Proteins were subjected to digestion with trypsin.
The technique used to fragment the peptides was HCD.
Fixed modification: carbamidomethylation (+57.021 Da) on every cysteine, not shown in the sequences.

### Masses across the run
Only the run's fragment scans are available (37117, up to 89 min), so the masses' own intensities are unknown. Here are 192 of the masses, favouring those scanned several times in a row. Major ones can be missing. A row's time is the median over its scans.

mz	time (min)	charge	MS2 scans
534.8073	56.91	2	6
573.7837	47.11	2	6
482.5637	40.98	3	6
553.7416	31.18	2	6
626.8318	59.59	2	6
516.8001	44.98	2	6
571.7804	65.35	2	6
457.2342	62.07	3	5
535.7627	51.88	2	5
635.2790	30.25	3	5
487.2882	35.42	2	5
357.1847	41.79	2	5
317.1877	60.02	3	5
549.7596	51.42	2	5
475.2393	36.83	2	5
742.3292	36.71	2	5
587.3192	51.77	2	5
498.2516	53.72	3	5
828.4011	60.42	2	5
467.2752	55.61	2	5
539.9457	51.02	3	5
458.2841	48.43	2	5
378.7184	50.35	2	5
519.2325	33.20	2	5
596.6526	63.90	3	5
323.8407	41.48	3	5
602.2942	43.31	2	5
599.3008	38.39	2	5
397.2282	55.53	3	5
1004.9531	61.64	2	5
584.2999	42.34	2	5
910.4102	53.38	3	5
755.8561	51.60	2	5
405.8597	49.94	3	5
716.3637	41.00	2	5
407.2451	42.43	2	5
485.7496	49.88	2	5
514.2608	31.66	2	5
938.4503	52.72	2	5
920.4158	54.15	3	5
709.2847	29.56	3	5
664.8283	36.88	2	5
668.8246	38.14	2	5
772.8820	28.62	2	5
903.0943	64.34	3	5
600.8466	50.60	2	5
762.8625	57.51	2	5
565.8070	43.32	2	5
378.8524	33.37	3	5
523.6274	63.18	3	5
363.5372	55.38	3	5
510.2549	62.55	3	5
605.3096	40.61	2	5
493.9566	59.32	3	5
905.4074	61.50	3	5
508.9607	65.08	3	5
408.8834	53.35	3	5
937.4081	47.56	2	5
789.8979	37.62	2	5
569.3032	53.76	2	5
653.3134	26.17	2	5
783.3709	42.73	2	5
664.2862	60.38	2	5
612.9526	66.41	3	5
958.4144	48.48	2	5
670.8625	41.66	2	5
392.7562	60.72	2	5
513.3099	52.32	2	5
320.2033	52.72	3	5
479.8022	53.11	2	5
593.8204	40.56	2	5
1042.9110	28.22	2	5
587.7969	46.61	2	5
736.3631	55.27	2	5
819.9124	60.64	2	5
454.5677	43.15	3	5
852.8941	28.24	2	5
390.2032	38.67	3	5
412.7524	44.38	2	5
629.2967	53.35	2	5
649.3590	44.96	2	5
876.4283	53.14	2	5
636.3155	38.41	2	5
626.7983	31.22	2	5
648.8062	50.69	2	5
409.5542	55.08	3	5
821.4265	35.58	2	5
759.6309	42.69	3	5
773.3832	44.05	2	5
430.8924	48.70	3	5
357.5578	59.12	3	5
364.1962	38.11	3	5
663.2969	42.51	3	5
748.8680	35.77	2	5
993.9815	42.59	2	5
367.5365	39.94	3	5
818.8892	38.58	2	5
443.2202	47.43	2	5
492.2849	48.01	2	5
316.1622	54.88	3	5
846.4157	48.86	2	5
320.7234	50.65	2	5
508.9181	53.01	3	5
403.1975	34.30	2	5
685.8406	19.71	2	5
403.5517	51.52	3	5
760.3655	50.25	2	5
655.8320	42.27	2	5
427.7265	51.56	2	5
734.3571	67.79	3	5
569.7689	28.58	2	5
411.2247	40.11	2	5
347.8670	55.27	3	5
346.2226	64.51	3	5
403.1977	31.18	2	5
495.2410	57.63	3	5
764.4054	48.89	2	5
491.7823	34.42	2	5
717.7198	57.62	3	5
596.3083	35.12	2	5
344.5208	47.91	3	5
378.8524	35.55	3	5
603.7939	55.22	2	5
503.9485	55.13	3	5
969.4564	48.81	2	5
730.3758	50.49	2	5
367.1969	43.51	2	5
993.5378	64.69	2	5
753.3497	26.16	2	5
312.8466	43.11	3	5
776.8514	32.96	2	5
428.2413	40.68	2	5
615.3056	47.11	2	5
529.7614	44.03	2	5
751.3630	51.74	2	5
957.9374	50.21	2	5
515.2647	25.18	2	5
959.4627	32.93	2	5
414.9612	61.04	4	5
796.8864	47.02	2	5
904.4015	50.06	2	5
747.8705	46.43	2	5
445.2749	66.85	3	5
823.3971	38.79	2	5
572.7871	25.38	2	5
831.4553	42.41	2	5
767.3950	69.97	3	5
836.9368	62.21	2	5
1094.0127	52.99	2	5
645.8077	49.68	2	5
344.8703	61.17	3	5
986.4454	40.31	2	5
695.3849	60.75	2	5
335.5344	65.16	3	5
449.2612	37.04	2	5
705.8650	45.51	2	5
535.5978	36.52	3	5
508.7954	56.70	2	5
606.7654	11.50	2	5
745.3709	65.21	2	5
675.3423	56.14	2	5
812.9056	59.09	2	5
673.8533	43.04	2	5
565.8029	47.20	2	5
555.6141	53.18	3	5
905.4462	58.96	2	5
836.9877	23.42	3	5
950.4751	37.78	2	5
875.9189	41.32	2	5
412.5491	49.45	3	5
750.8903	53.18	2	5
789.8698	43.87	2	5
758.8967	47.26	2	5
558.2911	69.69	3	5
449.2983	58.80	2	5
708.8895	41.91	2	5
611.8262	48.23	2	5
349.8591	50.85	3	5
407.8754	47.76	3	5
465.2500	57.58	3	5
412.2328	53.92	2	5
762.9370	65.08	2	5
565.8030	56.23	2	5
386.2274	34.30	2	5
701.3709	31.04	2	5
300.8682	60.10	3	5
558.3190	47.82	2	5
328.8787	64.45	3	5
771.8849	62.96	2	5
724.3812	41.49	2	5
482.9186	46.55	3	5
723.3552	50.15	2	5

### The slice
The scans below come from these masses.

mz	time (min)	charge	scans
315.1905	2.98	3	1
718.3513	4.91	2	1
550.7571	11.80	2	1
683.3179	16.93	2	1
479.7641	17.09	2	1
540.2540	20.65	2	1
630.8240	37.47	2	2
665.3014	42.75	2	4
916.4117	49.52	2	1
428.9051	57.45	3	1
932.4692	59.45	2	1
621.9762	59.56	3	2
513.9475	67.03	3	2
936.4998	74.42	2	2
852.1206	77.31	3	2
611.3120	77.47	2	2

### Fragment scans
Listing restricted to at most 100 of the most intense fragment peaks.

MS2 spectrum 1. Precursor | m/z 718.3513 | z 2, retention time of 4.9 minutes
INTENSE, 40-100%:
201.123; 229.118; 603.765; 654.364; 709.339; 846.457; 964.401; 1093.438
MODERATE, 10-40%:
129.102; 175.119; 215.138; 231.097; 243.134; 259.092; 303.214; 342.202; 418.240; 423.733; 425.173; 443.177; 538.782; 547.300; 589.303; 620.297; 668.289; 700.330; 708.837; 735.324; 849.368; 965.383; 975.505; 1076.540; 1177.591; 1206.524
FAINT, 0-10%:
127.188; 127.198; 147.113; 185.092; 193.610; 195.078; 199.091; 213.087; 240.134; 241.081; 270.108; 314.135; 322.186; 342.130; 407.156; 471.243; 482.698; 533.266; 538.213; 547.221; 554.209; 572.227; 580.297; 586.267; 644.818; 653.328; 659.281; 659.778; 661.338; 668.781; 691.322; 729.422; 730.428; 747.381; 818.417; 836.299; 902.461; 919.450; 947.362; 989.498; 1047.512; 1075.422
Fragment ions:
| m/z | ion |
|---|---|
| 175.119 | y1 +R |
| 322.186 | y2 +F |
| 547.300 | y4 +PQ |
| 661.338 | y5 +N |
| 846.457 | y7 +KG |
| 423.733 | y7^2 |
| 975.505 | y8 +E |
| 1076.540 | y9 +T |
| 538.782 | y9^2 |
| 1177.591 | y10 +T |
| 589.303 | y10^2 |
| 259.092 | b2 +EE |
| 580.297 | y10-H2O^2 |
| 644.818 | y11-H2O^2 |
| 241.081 | b2-H2O |
| 342.130 | b3-H2O |
| 443.177 | b4-H2O |
| 572.227 | b5-H2O |
| 231.097 | a2 |
| 709.339 | prec-H2O^2 |
Candidate: EETTEKGNPQFR, probability 0.90

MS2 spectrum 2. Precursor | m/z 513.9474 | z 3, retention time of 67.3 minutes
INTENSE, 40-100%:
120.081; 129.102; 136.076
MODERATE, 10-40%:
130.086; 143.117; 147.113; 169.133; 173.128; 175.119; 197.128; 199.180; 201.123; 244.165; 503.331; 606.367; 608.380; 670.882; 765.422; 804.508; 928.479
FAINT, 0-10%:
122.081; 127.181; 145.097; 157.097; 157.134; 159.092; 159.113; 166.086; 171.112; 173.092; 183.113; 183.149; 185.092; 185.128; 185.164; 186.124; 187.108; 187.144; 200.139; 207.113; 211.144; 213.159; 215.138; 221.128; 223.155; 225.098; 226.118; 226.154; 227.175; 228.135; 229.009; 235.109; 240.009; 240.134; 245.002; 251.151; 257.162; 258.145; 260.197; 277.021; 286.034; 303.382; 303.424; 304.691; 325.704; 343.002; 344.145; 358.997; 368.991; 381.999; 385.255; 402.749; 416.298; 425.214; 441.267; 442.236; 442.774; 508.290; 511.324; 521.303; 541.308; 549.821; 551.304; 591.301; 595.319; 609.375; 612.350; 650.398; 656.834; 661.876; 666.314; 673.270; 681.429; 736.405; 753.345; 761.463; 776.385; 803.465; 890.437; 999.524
Fragment ions:
| m/z | ion |
|---|---|
| 175.119 | y1 +R |
| 416.298 | y3 +LK |
| 503.331 | y4 +S |
| 650.398 | y5 +F |
| 325.704 | y5^2 |
| 765.422 | y6 +D |
| 928.479 | y7 +Y |
| 999.524 | y8 +A |
| 200.139 | b2 +KA |
| 442.236 | b4 +NQ |
| 541.308 | b5 +V |
| 612.350 | b6 +A |
| 890.437 | b8 +YD |
| 183.113 | b2-NH3 |
| 425.214 | b4-NH3 |
| 595.319 | b6-NH3 |
| 120.081 | imm F |
| 136.076 | imm Y |
Candidate: KANQVAYDFSLKR, probability 0.99

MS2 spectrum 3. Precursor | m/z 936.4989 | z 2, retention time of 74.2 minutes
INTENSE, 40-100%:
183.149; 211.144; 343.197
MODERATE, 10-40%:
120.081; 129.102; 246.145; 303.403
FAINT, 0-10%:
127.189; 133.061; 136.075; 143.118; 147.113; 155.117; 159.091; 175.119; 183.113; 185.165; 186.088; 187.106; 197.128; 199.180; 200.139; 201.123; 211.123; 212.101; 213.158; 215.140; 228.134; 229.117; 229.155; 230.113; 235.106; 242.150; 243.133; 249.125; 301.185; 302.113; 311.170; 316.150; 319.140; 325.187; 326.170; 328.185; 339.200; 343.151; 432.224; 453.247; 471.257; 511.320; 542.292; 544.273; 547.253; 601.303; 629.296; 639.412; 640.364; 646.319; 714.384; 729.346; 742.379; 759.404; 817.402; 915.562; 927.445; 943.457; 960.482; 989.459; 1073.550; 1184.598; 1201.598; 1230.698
Fragment ions:
| m/z | ion |
|---|---|
| 133.061 | y1 +N |
| 246.145 | y2 +L |
| 343.197 | y3 +P |
| 471.257 | y4 +Q |
| 213.158 | b2 +VL |
| 328.185 | b3 +D |
| 646.319 | b6 +FGN |
| 759.404 | b7 +I |
| 960.482 | b9 +SN |
| 1073.550 | b10 +L |
| 1201.598 | b11 +Q |
| 228.134 | y2-H2O |
| 229.117 | y2-NH3 |
| 325.187 | y3-H2O |
| 326.170 | y3-NH3 |
| 453.247 | y4-H2O |
| 629.296 | b6-NH3 |
| 742.379 | b7-NH3 |
| 943.457 | b9-NH3 |
| 1184.598 | b11-NH3 |
| 185.165 | a2 |
| 319.140 | int. FGN |
| 339.200 | int. QPL |
| 432.224 | int. FGNI |
| 120.081 | imm F |
Candidate: VLDFGNISNLQVTQPLN, probability 0.99

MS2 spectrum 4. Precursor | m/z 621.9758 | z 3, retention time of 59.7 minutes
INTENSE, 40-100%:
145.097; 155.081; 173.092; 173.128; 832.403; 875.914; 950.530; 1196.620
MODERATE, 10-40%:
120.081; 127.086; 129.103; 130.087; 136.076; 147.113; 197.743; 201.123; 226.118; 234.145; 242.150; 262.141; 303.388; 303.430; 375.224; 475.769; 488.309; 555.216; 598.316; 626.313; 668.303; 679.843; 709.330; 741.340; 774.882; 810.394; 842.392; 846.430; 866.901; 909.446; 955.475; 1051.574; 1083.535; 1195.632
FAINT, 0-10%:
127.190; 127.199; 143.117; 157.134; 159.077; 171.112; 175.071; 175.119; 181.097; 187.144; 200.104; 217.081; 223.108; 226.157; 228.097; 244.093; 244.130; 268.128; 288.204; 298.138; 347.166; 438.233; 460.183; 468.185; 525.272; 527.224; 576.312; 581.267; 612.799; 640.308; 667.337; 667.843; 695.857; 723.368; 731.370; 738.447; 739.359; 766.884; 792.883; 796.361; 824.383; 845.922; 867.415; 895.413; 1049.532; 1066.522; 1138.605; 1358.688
Fragment ions:
| m/z | ion |
|---|---|
| 147.113 | y1 +K |
| 234.145 | y2 +S |
| 438.233 | y4 +GF |
| 525.272 | y5 +S |
| 626.313 | y6 +T |
| 741.340 | y7 +D |
| 842.392 | y8 +T |
| 955.475 | y9 +I |
| 1083.535 | y10 +Q |
| 1196.620 | y11 +L |
| 667.337 | y12^2 +H |
| 695.857 | y13^2 +G |
| 739.359 | y14^2 +S |
| 774.882 | y15^2 +A |
| 832.403 | y16^2 +D |
| 875.914 | y17^2 +S |
| 201.123 | b2 +IS |
| 668.303 | b7 |
| 909.446 | b9 +LQ |
| 129.103 | y1-H2O |
| 130.087 | y1-NH3 |
| 824.383 | y8-H2O |
| 1066.522 | y10-NH3 |
| 866.901 | y17-H2O^2 |
| 867.415 | y17-NH3^2 |
| 298.138 | b3-H2O |
| 173.128 | a2 |
| 640.308 | a7 |
| 159.077 | int. AS |
| 217.081 | int. TD |
| 242.150 | int. LQ |
| 120.081 | imm F |
| 667.843 | y12^2+i |
Candidate: ISDASGHLQITDTSGFSK, probability 0.99

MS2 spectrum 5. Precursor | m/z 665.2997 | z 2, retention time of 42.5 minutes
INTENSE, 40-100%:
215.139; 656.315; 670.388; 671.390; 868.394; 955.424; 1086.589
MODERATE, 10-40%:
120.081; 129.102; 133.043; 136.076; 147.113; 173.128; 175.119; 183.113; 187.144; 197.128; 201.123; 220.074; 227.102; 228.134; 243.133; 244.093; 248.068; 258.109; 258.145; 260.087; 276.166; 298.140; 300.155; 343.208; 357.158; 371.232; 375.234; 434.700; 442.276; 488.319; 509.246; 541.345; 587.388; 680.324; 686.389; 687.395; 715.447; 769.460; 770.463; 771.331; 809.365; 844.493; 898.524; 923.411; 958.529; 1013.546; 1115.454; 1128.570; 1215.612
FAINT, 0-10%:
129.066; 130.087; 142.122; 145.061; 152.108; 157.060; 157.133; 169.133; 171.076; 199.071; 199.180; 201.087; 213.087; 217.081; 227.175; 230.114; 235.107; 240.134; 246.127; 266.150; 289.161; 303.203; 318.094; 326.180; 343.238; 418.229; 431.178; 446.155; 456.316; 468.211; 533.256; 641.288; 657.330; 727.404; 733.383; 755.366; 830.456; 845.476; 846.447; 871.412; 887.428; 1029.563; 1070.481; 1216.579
Fragment ions:
| m/z | ion |
|---|---|
| 175.119 | y1 +R |
| 289.161 | y3 +GG |
| 509.246 | y5 +GY |
| 656.315 | y6 +F |
| 868.394 | y8 +PD |
| 434.700 | y8^2 |
| 955.424 | y9 +S |
| 1115.454 | y10 +C |
| 215.139 | b2 +LT |
| 197.128 | b2-H2O |
| 357.158 | b3-H2O |
| 187.144 | a2 |
| 120.081 | imm F |
| 133.043 | imm C(cam) |
| 136.076 | imm Y |
Candidate: LTCSPDFGYGGR, probability 0.99
Probable second peptide in the scan: LEGANEQVLVTR, 2+, precursor 664.87. Ions: b2 243.133, y2 276.166, b3 300.155, y3 375.234, y4 488.319, y5 587.388, y6 715.447, y7 844.493, y8 958.529, y9 1029.563, y10 1086.589

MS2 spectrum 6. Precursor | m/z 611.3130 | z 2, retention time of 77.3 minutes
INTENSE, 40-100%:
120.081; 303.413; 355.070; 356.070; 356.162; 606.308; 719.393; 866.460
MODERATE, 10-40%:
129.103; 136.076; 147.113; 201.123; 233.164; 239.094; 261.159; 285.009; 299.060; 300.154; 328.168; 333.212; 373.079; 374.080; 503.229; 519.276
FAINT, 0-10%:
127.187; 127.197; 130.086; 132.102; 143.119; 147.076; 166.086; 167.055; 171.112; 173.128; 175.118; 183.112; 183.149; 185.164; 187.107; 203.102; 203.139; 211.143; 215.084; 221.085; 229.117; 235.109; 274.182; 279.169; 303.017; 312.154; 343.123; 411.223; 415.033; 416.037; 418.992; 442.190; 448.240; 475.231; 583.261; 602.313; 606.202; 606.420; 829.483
Fragment ions: -
Candidate: unidentified

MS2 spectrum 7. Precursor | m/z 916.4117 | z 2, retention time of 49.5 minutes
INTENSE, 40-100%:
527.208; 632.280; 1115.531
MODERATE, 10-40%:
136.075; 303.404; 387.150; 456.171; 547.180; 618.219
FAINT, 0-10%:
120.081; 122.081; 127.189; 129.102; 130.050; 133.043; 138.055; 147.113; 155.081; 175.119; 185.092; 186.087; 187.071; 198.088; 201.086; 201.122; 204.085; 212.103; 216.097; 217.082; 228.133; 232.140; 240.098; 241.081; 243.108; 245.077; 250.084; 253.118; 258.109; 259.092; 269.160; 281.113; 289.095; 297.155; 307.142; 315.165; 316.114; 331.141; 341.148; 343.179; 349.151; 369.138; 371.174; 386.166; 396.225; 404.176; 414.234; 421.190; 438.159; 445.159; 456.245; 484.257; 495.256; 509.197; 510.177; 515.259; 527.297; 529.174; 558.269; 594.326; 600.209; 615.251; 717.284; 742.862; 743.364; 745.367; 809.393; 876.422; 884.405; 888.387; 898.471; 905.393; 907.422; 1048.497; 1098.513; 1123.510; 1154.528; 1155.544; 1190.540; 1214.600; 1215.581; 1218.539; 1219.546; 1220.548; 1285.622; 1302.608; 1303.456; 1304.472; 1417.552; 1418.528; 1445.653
Fragment ions:
| m/z | ion |
|---|---|
| 147.113 | y1 +K |
| 307.142 | y2 +C |
| 421.190 | y3 +N |
| 632.280 | y5 +PN |
| 745.367 | y6 +L |
| 905.393 | y7 +C |
| 1115.531 | y9 +PL |
| 558.269 | y9^2 |
| 1214.600 | y10 +V |
| 1445.653 | y12 +CA |
| 130.050 | b1 +(ac)-S |
| 259.092 | b2 +E |
| 387.150 | b3 +Q |
| 547.180 | b4 +C |
| 618.219 | b5 +A |
| 717.284 | b6 +V |
| 129.102 | y1-H2O |
| 615.251 | y5-NH3 |
| 1098.513 | y9-NH3 |
| 241.081 | b2-H2O |
| 369.138 | b3-H2O |
| 529.174 | b4-H2O |
| 600.209 | b5-H2O |
| 212.103 | int. PN |
| 240.098 | int. EQ-H2O |
| 258.109 | int. EQ |
| 289.095 | int. QC |
| 331.141 | int. CAV |
| 371.174 | int. PLC |
| 484.257 | int. PLCL |
| 133.043 | imm C(cam) |
Candidate: (ac)-SEQCAVPLCLPNNCK, probability 0.99

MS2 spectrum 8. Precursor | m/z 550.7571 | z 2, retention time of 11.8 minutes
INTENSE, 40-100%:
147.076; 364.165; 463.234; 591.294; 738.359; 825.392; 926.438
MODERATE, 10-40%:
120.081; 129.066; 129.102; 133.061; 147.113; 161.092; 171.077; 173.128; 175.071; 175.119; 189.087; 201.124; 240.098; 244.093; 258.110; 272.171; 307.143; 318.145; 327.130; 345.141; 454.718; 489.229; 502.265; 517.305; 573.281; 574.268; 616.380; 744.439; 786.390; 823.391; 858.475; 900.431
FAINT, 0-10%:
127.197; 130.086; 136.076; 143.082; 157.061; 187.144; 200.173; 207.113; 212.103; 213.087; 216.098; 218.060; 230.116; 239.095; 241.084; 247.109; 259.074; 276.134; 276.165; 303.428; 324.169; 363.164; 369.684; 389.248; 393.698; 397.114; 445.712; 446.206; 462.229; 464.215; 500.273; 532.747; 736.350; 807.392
Fragment ions:
| m/z | ion |
|---|---|
| 147.113 | y1 +K |
| 307.143 | y2 +C |
| 364.165 | y3 +G |
| 463.234 | y4 +V |
| 591.294 | y5 +Q |
| 738.359 | y6 +F |
| 369.684 | y6^2 |
| 825.392 | y7 +S |
| 926.438 | y8 +T |
| 175.071 | b2 +SS |
| 129.102 | y1-H2O |
| 130.086 | y1-NH3 |
| 446.206 | y4-NH3 |
| 574.268 | y5-NH3 |
| 454.718 | y8-H2O^2 |
| 157.061 | b2-H2O |
| 258.110 | b3-H2O |
| 345.141 | b4-H2O |
| 147.076 | a2 |
| 161.092 | int. ST-CO |
| 171.077 | int. ST-H2O |
| 189.087 | int. ST |
| 218.060 | int. GC |
| 276.134 | int. FQ |
| 363.164 | int. SFQ |
| 464.215 | int. TSFQ |
| 120.081 | imm F |
Candidate: SSTSFQVGCK, probability 0.99

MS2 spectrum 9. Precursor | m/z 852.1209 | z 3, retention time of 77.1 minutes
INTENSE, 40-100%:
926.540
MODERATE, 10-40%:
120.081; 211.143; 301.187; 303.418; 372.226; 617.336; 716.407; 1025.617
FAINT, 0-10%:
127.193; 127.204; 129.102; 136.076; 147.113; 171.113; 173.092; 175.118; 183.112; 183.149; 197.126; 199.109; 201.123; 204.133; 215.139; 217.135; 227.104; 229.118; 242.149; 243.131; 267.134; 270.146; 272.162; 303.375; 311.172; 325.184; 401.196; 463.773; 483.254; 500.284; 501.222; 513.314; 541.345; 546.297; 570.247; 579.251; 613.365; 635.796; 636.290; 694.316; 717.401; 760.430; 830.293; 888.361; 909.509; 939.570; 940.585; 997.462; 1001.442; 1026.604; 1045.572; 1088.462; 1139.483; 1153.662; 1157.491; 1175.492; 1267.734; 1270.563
Fragment ions:
| m/z | ion |
|---|---|
| 175.118 | y1 +R |
| 546.297 | y5 |
| 617.336 | y6 +A |
| 716.407 | y7 +V |
| 926.540 | y9 +PL |
| 463.773 | y9^2 |
| 1025.617 | y10 +V |
| 513.314 | y10^2 |
| 1153.662 | y11 +Q |
| 173.092 | b2 +TA |
| 272.162 | b3 +V |
| 401.196 | b4 +E |
| 888.361 | b8 |
| 1001.442 | b9 +L |
| 1088.462 | b10 +S |
| 1175.492 | b11 +S |
| 909.509 | y9-NH3 |
| 1157.491 | b11-H2O |
| 1270.563 | b12-H2O |
| 171.113 | int. AV |
| 183.112 | int. LS-H2O |
| 183.149 | int. PL-CO |
| 197.126 | int. VP |
| 201.123 | int. LS |
| 211.143 | int. PL |
| 229.118 | int. VE |
| 242.149 | int. LQ |
| 325.184 | int. QVP |
Candidate: TAVEDQDELSSLLQVPLVAGTVNR, probability 0.99

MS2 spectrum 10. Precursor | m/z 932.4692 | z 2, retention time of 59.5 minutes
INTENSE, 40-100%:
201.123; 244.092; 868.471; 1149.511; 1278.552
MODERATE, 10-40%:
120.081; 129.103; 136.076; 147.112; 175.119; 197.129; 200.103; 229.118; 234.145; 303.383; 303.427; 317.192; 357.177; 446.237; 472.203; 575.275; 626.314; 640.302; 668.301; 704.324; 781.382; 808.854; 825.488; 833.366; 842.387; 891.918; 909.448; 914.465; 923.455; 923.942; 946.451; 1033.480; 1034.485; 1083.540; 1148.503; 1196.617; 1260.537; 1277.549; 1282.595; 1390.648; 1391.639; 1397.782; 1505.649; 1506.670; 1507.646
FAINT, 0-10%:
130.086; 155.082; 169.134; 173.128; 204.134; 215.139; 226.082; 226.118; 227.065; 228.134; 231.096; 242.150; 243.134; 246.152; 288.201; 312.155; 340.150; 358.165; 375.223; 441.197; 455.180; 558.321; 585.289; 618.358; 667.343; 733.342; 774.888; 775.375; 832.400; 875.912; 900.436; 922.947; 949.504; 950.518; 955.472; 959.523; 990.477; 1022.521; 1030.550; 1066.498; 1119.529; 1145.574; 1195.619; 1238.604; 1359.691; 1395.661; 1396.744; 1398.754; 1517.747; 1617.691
The same neutral mass as scan 4, at another charge and at about the same time. Shared peaks include that scan's y8, y9, y10, y11, y12^2, y15^2, y16^2 and y17^2.
Fragment ions:
| m/z | ion |
|---|---|
| 147.112 | y1 +K |
| 234.145 | y2 +S |
| 626.314 | y6 |
| 842.387 | y8 +TD |
| 955.472 | y9 +I |
| 1083.540 | y10 +Q |
| 1196.617 | y11 +L |
| 667.343 | y12^2 +H |
| 774.888 | y15^2 +ASG |
| 832.400 | y16^2 +D |
| 875.912 | y17^2 +S |
| 201.123 | b2 +IS |
| 668.301 | b7 |
| 781.382 | b8 +L |
| 909.448 | b9 +Q |
| 1022.521 | b10 +I |
| 1238.604 | b12 +TD |
| 129.103 | y1-H2O |
| 130.086 | y1-NH3 |
| 1066.498 | y10-NH3 |
| 733.342 | b15-H2O^2 |
| 173.128 | a2 |
| 640.302 | a7 |
| 923.455 | prec-H2O^2 |
| 923.942 | prec-NH3^2 |
| 120.081 | imm F |
Candidate: ISDASGHLQITDTSGFSK, probability 0.90
Probable second peptide in the scan: DIQDLEDSLEEEEAAR, 2+, precursor 931.42. Ions: y1 175.119, b2 229.118, y3 317.192, b3 357.177, y4 446.237, b4 472.203, y5 575.275, b5 585.289, y6 704.324, y7 833.366, y8 946.451, y9 1033.480, y10 1148.503, y11 1277.549

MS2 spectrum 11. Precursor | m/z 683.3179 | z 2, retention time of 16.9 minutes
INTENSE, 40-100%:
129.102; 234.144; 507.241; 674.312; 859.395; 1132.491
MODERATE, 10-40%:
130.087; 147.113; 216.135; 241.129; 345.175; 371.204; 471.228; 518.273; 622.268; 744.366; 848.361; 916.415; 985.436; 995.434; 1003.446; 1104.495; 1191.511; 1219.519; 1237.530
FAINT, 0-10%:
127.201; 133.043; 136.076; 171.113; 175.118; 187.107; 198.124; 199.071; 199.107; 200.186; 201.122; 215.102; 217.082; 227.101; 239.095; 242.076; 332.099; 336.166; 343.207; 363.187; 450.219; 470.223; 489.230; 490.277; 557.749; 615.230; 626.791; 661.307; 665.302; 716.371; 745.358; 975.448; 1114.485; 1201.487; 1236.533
Fragment ions:
| m/z | ion |
|---|---|
| 147.113 | y1 +K |
| 234.144 | y2 +S |
| 363.187 | y3 +E |
| 450.219 | y4 +S |
| 507.241 | y5 +G |
| 622.268 | y6 +D |
| 848.361 | y8 +PE |
| 995.434 | y9 +F |
| 626.791 | y11^2 +TR |
| 215.102 | b2 +(ac)-AT |
| 371.204 | b3 +R |
| 518.273 | b4 +F |
| 744.366 | b6 +PE |
| 859.395 | b7 +D |
| 916.415 | b8 +G |
| 1003.446 | b9 +S |
| 1132.491 | b10 +E |
| 1219.519 | b11 +S |
| 129.102 | y1-H2O |
| 130.087 | y1-NH3 |
| 216.135 | y2-H2O |
| 345.175 | y3-H2O |
| 489.230 | y5-H2O |
| 985.436 | b9-H2O |
| 1114.485 | b10-H2O |
| 557.749 | b10-H2O^2 |
| 187.107 | a2 |
| 343.207 | a3 |
| 490.277 | a4 |
| 716.371 | a6 |
| 975.448 | a9 |
| 1104.495 | a10 |
| 674.312 | prec-H2O^2 |
| 199.071 | int. SE-H2O |
| 199.107 | int. PE-CO |
| 217.082 | int. SE |
| 227.101 | int. PE |
Candidate: (ac)-ATRFPEDGSESK, probability 0.99

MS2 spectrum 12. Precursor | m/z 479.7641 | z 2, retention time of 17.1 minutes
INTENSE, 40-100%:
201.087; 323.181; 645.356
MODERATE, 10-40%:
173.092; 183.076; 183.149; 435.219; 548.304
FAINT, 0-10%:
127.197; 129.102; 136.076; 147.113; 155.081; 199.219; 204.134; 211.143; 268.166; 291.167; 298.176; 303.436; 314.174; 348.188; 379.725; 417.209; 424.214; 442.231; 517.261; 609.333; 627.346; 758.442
Fragment ions:
| m/z | ion |
|---|---|
| 147.113 | y1 +K |
| 204.134 | y2 +G |
| 291.167 | y3 +S |
| 348.188 | y4 +G |
| 435.219 | y5 +S |
| 548.304 | y6 +L |
| 645.356 | y7 +P |
| 323.181 | y7^2 |
| 758.442 | y8 +I |
| 379.725 | y8^2 |
| 201.087 | b2 +EA |
| 314.174 | b3 +I |
| 129.102 | y1-H2O |
| 417.209 | y5-H2O |
| 627.346 | y7-H2O |
| 183.076 | b2-H2O |
| 173.092 | a2 |
| 183.149 | int. IP-CO |
| 211.143 | int. IP |
| 298.176 | int. PLS |
| 442.231 | int. PLSGS |
Candidate: EAIPLSGSGK, probability 0.99

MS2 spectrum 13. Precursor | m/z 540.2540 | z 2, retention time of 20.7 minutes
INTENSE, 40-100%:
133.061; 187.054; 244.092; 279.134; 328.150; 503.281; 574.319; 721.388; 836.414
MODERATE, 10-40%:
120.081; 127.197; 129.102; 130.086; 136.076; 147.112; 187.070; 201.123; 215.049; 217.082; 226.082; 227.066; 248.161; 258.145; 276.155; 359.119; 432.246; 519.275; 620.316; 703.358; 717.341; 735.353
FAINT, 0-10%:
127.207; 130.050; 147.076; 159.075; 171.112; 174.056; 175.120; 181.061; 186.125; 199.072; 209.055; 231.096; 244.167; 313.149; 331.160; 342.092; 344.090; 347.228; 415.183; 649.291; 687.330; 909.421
Fragment ions:
| m/z | ion |
|---|---|
| 147.112 | y1 +K |
| 276.155 | y2 +E |
| 432.246 | y4 +GV |
| 503.281 | y5 +A |
| 574.319 | y6 +A |
| 721.388 | y7 +F |
| 836.414 | y8 +D |
| 244.092 | b2 +DQ |
| 359.119 | b3 +D |
| 129.102 | y1-H2O |
| 130.086 | y1-NH3 |
| 258.145 | y2-H2O |
| 226.082 | b2-H2O |
| 227.066 | b2-NH3 |
| 342.092 | b3-NH3 |
| 120.081 | imm F |
Candidate: DQDFAAGVEK, probability 0.99

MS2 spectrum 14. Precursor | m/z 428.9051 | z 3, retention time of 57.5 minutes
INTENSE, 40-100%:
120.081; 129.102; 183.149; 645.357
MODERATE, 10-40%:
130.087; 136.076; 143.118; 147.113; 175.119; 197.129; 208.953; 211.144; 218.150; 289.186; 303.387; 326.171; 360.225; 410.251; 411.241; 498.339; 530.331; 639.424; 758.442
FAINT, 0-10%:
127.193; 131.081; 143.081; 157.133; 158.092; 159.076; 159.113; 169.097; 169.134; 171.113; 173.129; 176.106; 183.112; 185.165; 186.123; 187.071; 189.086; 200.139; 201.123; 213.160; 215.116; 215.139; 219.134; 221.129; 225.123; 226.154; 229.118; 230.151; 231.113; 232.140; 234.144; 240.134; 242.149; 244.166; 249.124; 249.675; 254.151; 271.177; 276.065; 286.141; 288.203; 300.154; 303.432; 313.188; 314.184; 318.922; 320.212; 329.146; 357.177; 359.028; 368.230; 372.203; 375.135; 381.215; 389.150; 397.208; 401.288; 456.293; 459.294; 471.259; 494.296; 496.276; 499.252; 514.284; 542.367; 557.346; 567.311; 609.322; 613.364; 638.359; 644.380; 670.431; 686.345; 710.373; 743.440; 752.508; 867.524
Fragment ions:
| m/z | ion |
|---|---|
| 147.113 | y1 +K |
| 159.113 | y3^2 +GL |
| 542.367 | y5 +PK |
| 639.424 | y6 +P |
| 320.212 | y6^2 |
| 752.508 | y7 +I |
| 867.524 | y8 +D |
| 514.284 | y9^2 +C |
| 159.076 | b2 +AS |
| 129.102 | y1-H2O |
| 130.087 | y1-NH3 |
| 240.134 | b3-H2O |
| 131.081 | a2 |
| 230.151 | a3 |
Candidate: ASVCDIPPKGLK, probability 0.90

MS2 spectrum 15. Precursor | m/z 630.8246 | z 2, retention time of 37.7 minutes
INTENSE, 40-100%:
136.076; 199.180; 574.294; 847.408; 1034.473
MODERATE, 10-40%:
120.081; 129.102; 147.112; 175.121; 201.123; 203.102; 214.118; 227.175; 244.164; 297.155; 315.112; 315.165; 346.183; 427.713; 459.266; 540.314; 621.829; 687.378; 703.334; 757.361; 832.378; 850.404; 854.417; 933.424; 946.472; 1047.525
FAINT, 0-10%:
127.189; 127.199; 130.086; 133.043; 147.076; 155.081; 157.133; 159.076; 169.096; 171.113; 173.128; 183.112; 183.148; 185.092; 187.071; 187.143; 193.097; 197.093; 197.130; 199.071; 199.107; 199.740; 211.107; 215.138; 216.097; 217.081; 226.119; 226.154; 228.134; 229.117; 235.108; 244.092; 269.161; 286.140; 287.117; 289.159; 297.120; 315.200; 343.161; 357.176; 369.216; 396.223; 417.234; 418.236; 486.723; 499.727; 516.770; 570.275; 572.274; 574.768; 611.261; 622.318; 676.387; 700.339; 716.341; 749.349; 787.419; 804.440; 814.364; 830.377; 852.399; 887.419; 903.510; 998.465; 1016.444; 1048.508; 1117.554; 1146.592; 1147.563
Fragment ions:
| m/z | ion |
|---|---|
| 175.121 | y1 +R |
| 289.159 | y3 +GG |
| 346.183 | y4 +G |
| 459.266 | y5 +I |
| 574.294 | y6 +D |
| 703.334 | y7 +E |
| 832.378 | y8 +E |
| 933.424 | y9 +T |
| 1034.473 | y10 +T |
| 1147.563 | y11 +I |
| 227.175 | b2 +LI |
| 814.364 | y8-H2O |
| 199.180 | a2 |
| 228.134 | int. IGG |
| 286.140 | int. DIG |
| 343.161 | int. DIGG |
Candidate: LITTEEDIGGGR, probability 0.99

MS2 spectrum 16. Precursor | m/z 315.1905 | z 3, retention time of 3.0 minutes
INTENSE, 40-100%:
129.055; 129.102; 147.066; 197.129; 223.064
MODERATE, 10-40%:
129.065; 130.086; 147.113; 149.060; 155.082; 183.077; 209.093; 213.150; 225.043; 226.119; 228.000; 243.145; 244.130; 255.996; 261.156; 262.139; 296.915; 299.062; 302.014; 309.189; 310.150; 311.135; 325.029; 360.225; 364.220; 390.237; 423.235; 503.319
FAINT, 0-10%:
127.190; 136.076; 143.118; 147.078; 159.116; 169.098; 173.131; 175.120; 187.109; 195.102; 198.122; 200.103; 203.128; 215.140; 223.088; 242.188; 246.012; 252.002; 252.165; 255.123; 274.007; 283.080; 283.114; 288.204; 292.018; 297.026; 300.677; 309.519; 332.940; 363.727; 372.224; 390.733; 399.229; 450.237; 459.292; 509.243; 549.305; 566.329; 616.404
Fragment ions:
| m/z | ion |
|---|---|
| 147.113 | y1 +K |
| 262.139 | y2 +D |
| 390.237 | y3 +K |
| 503.319 | y4 +I |
| 252.165 | y4^2 |
| 616.404 | y5 +I |
| 200.103 | b2 +QA |
| 399.229 | b7^2 |
| 129.102 | y1-H2O |
| 130.086 | y1-NH3 |
| 244.130 | y2-H2O |
| 372.224 | y3-H2O |
| 187.109 | y3-NH3^2 |
| 363.727 | y6-H2O^2 |
| 364.220 | y6-NH3^2 |
| 183.077 | b2-NH3 |
| 310.150 | b3-H2O |
| 311.135 | b3-NH3 |
| 423.235 | b4-H2O |
| 309.189 | prec-H2O^3 |
| 309.519 | prec-NH3^3 |
Candidate: QAQIIKDK, probability 0.99

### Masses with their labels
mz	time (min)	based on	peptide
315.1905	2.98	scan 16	QAQIIKDK
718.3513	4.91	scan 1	EETTEKGNPQFR
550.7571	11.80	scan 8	SSTSFQVGCK
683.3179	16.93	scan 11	(ac)-ATRFPEDGSESK
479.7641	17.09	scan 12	EAIPLSGSGK
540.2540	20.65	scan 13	DQDFAAGVEK
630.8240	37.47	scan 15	LITTEEDIGGGR
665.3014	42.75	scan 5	LTCSPDFGYGGR
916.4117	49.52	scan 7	(ac)-SEQCAVPLCLPNNCK
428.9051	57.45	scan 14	ASVCDIPPKGLK
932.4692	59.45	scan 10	ISDASGHLQITDTSGFSK
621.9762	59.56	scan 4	ISDASGHLQITDTSGFSK
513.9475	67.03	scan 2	KANQVAYDFSLKR
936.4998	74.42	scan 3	VLDFGNISNLQVTQPLN
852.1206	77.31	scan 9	TAVEDQDELSSLLQVPLVAGTVNR
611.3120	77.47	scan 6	unknown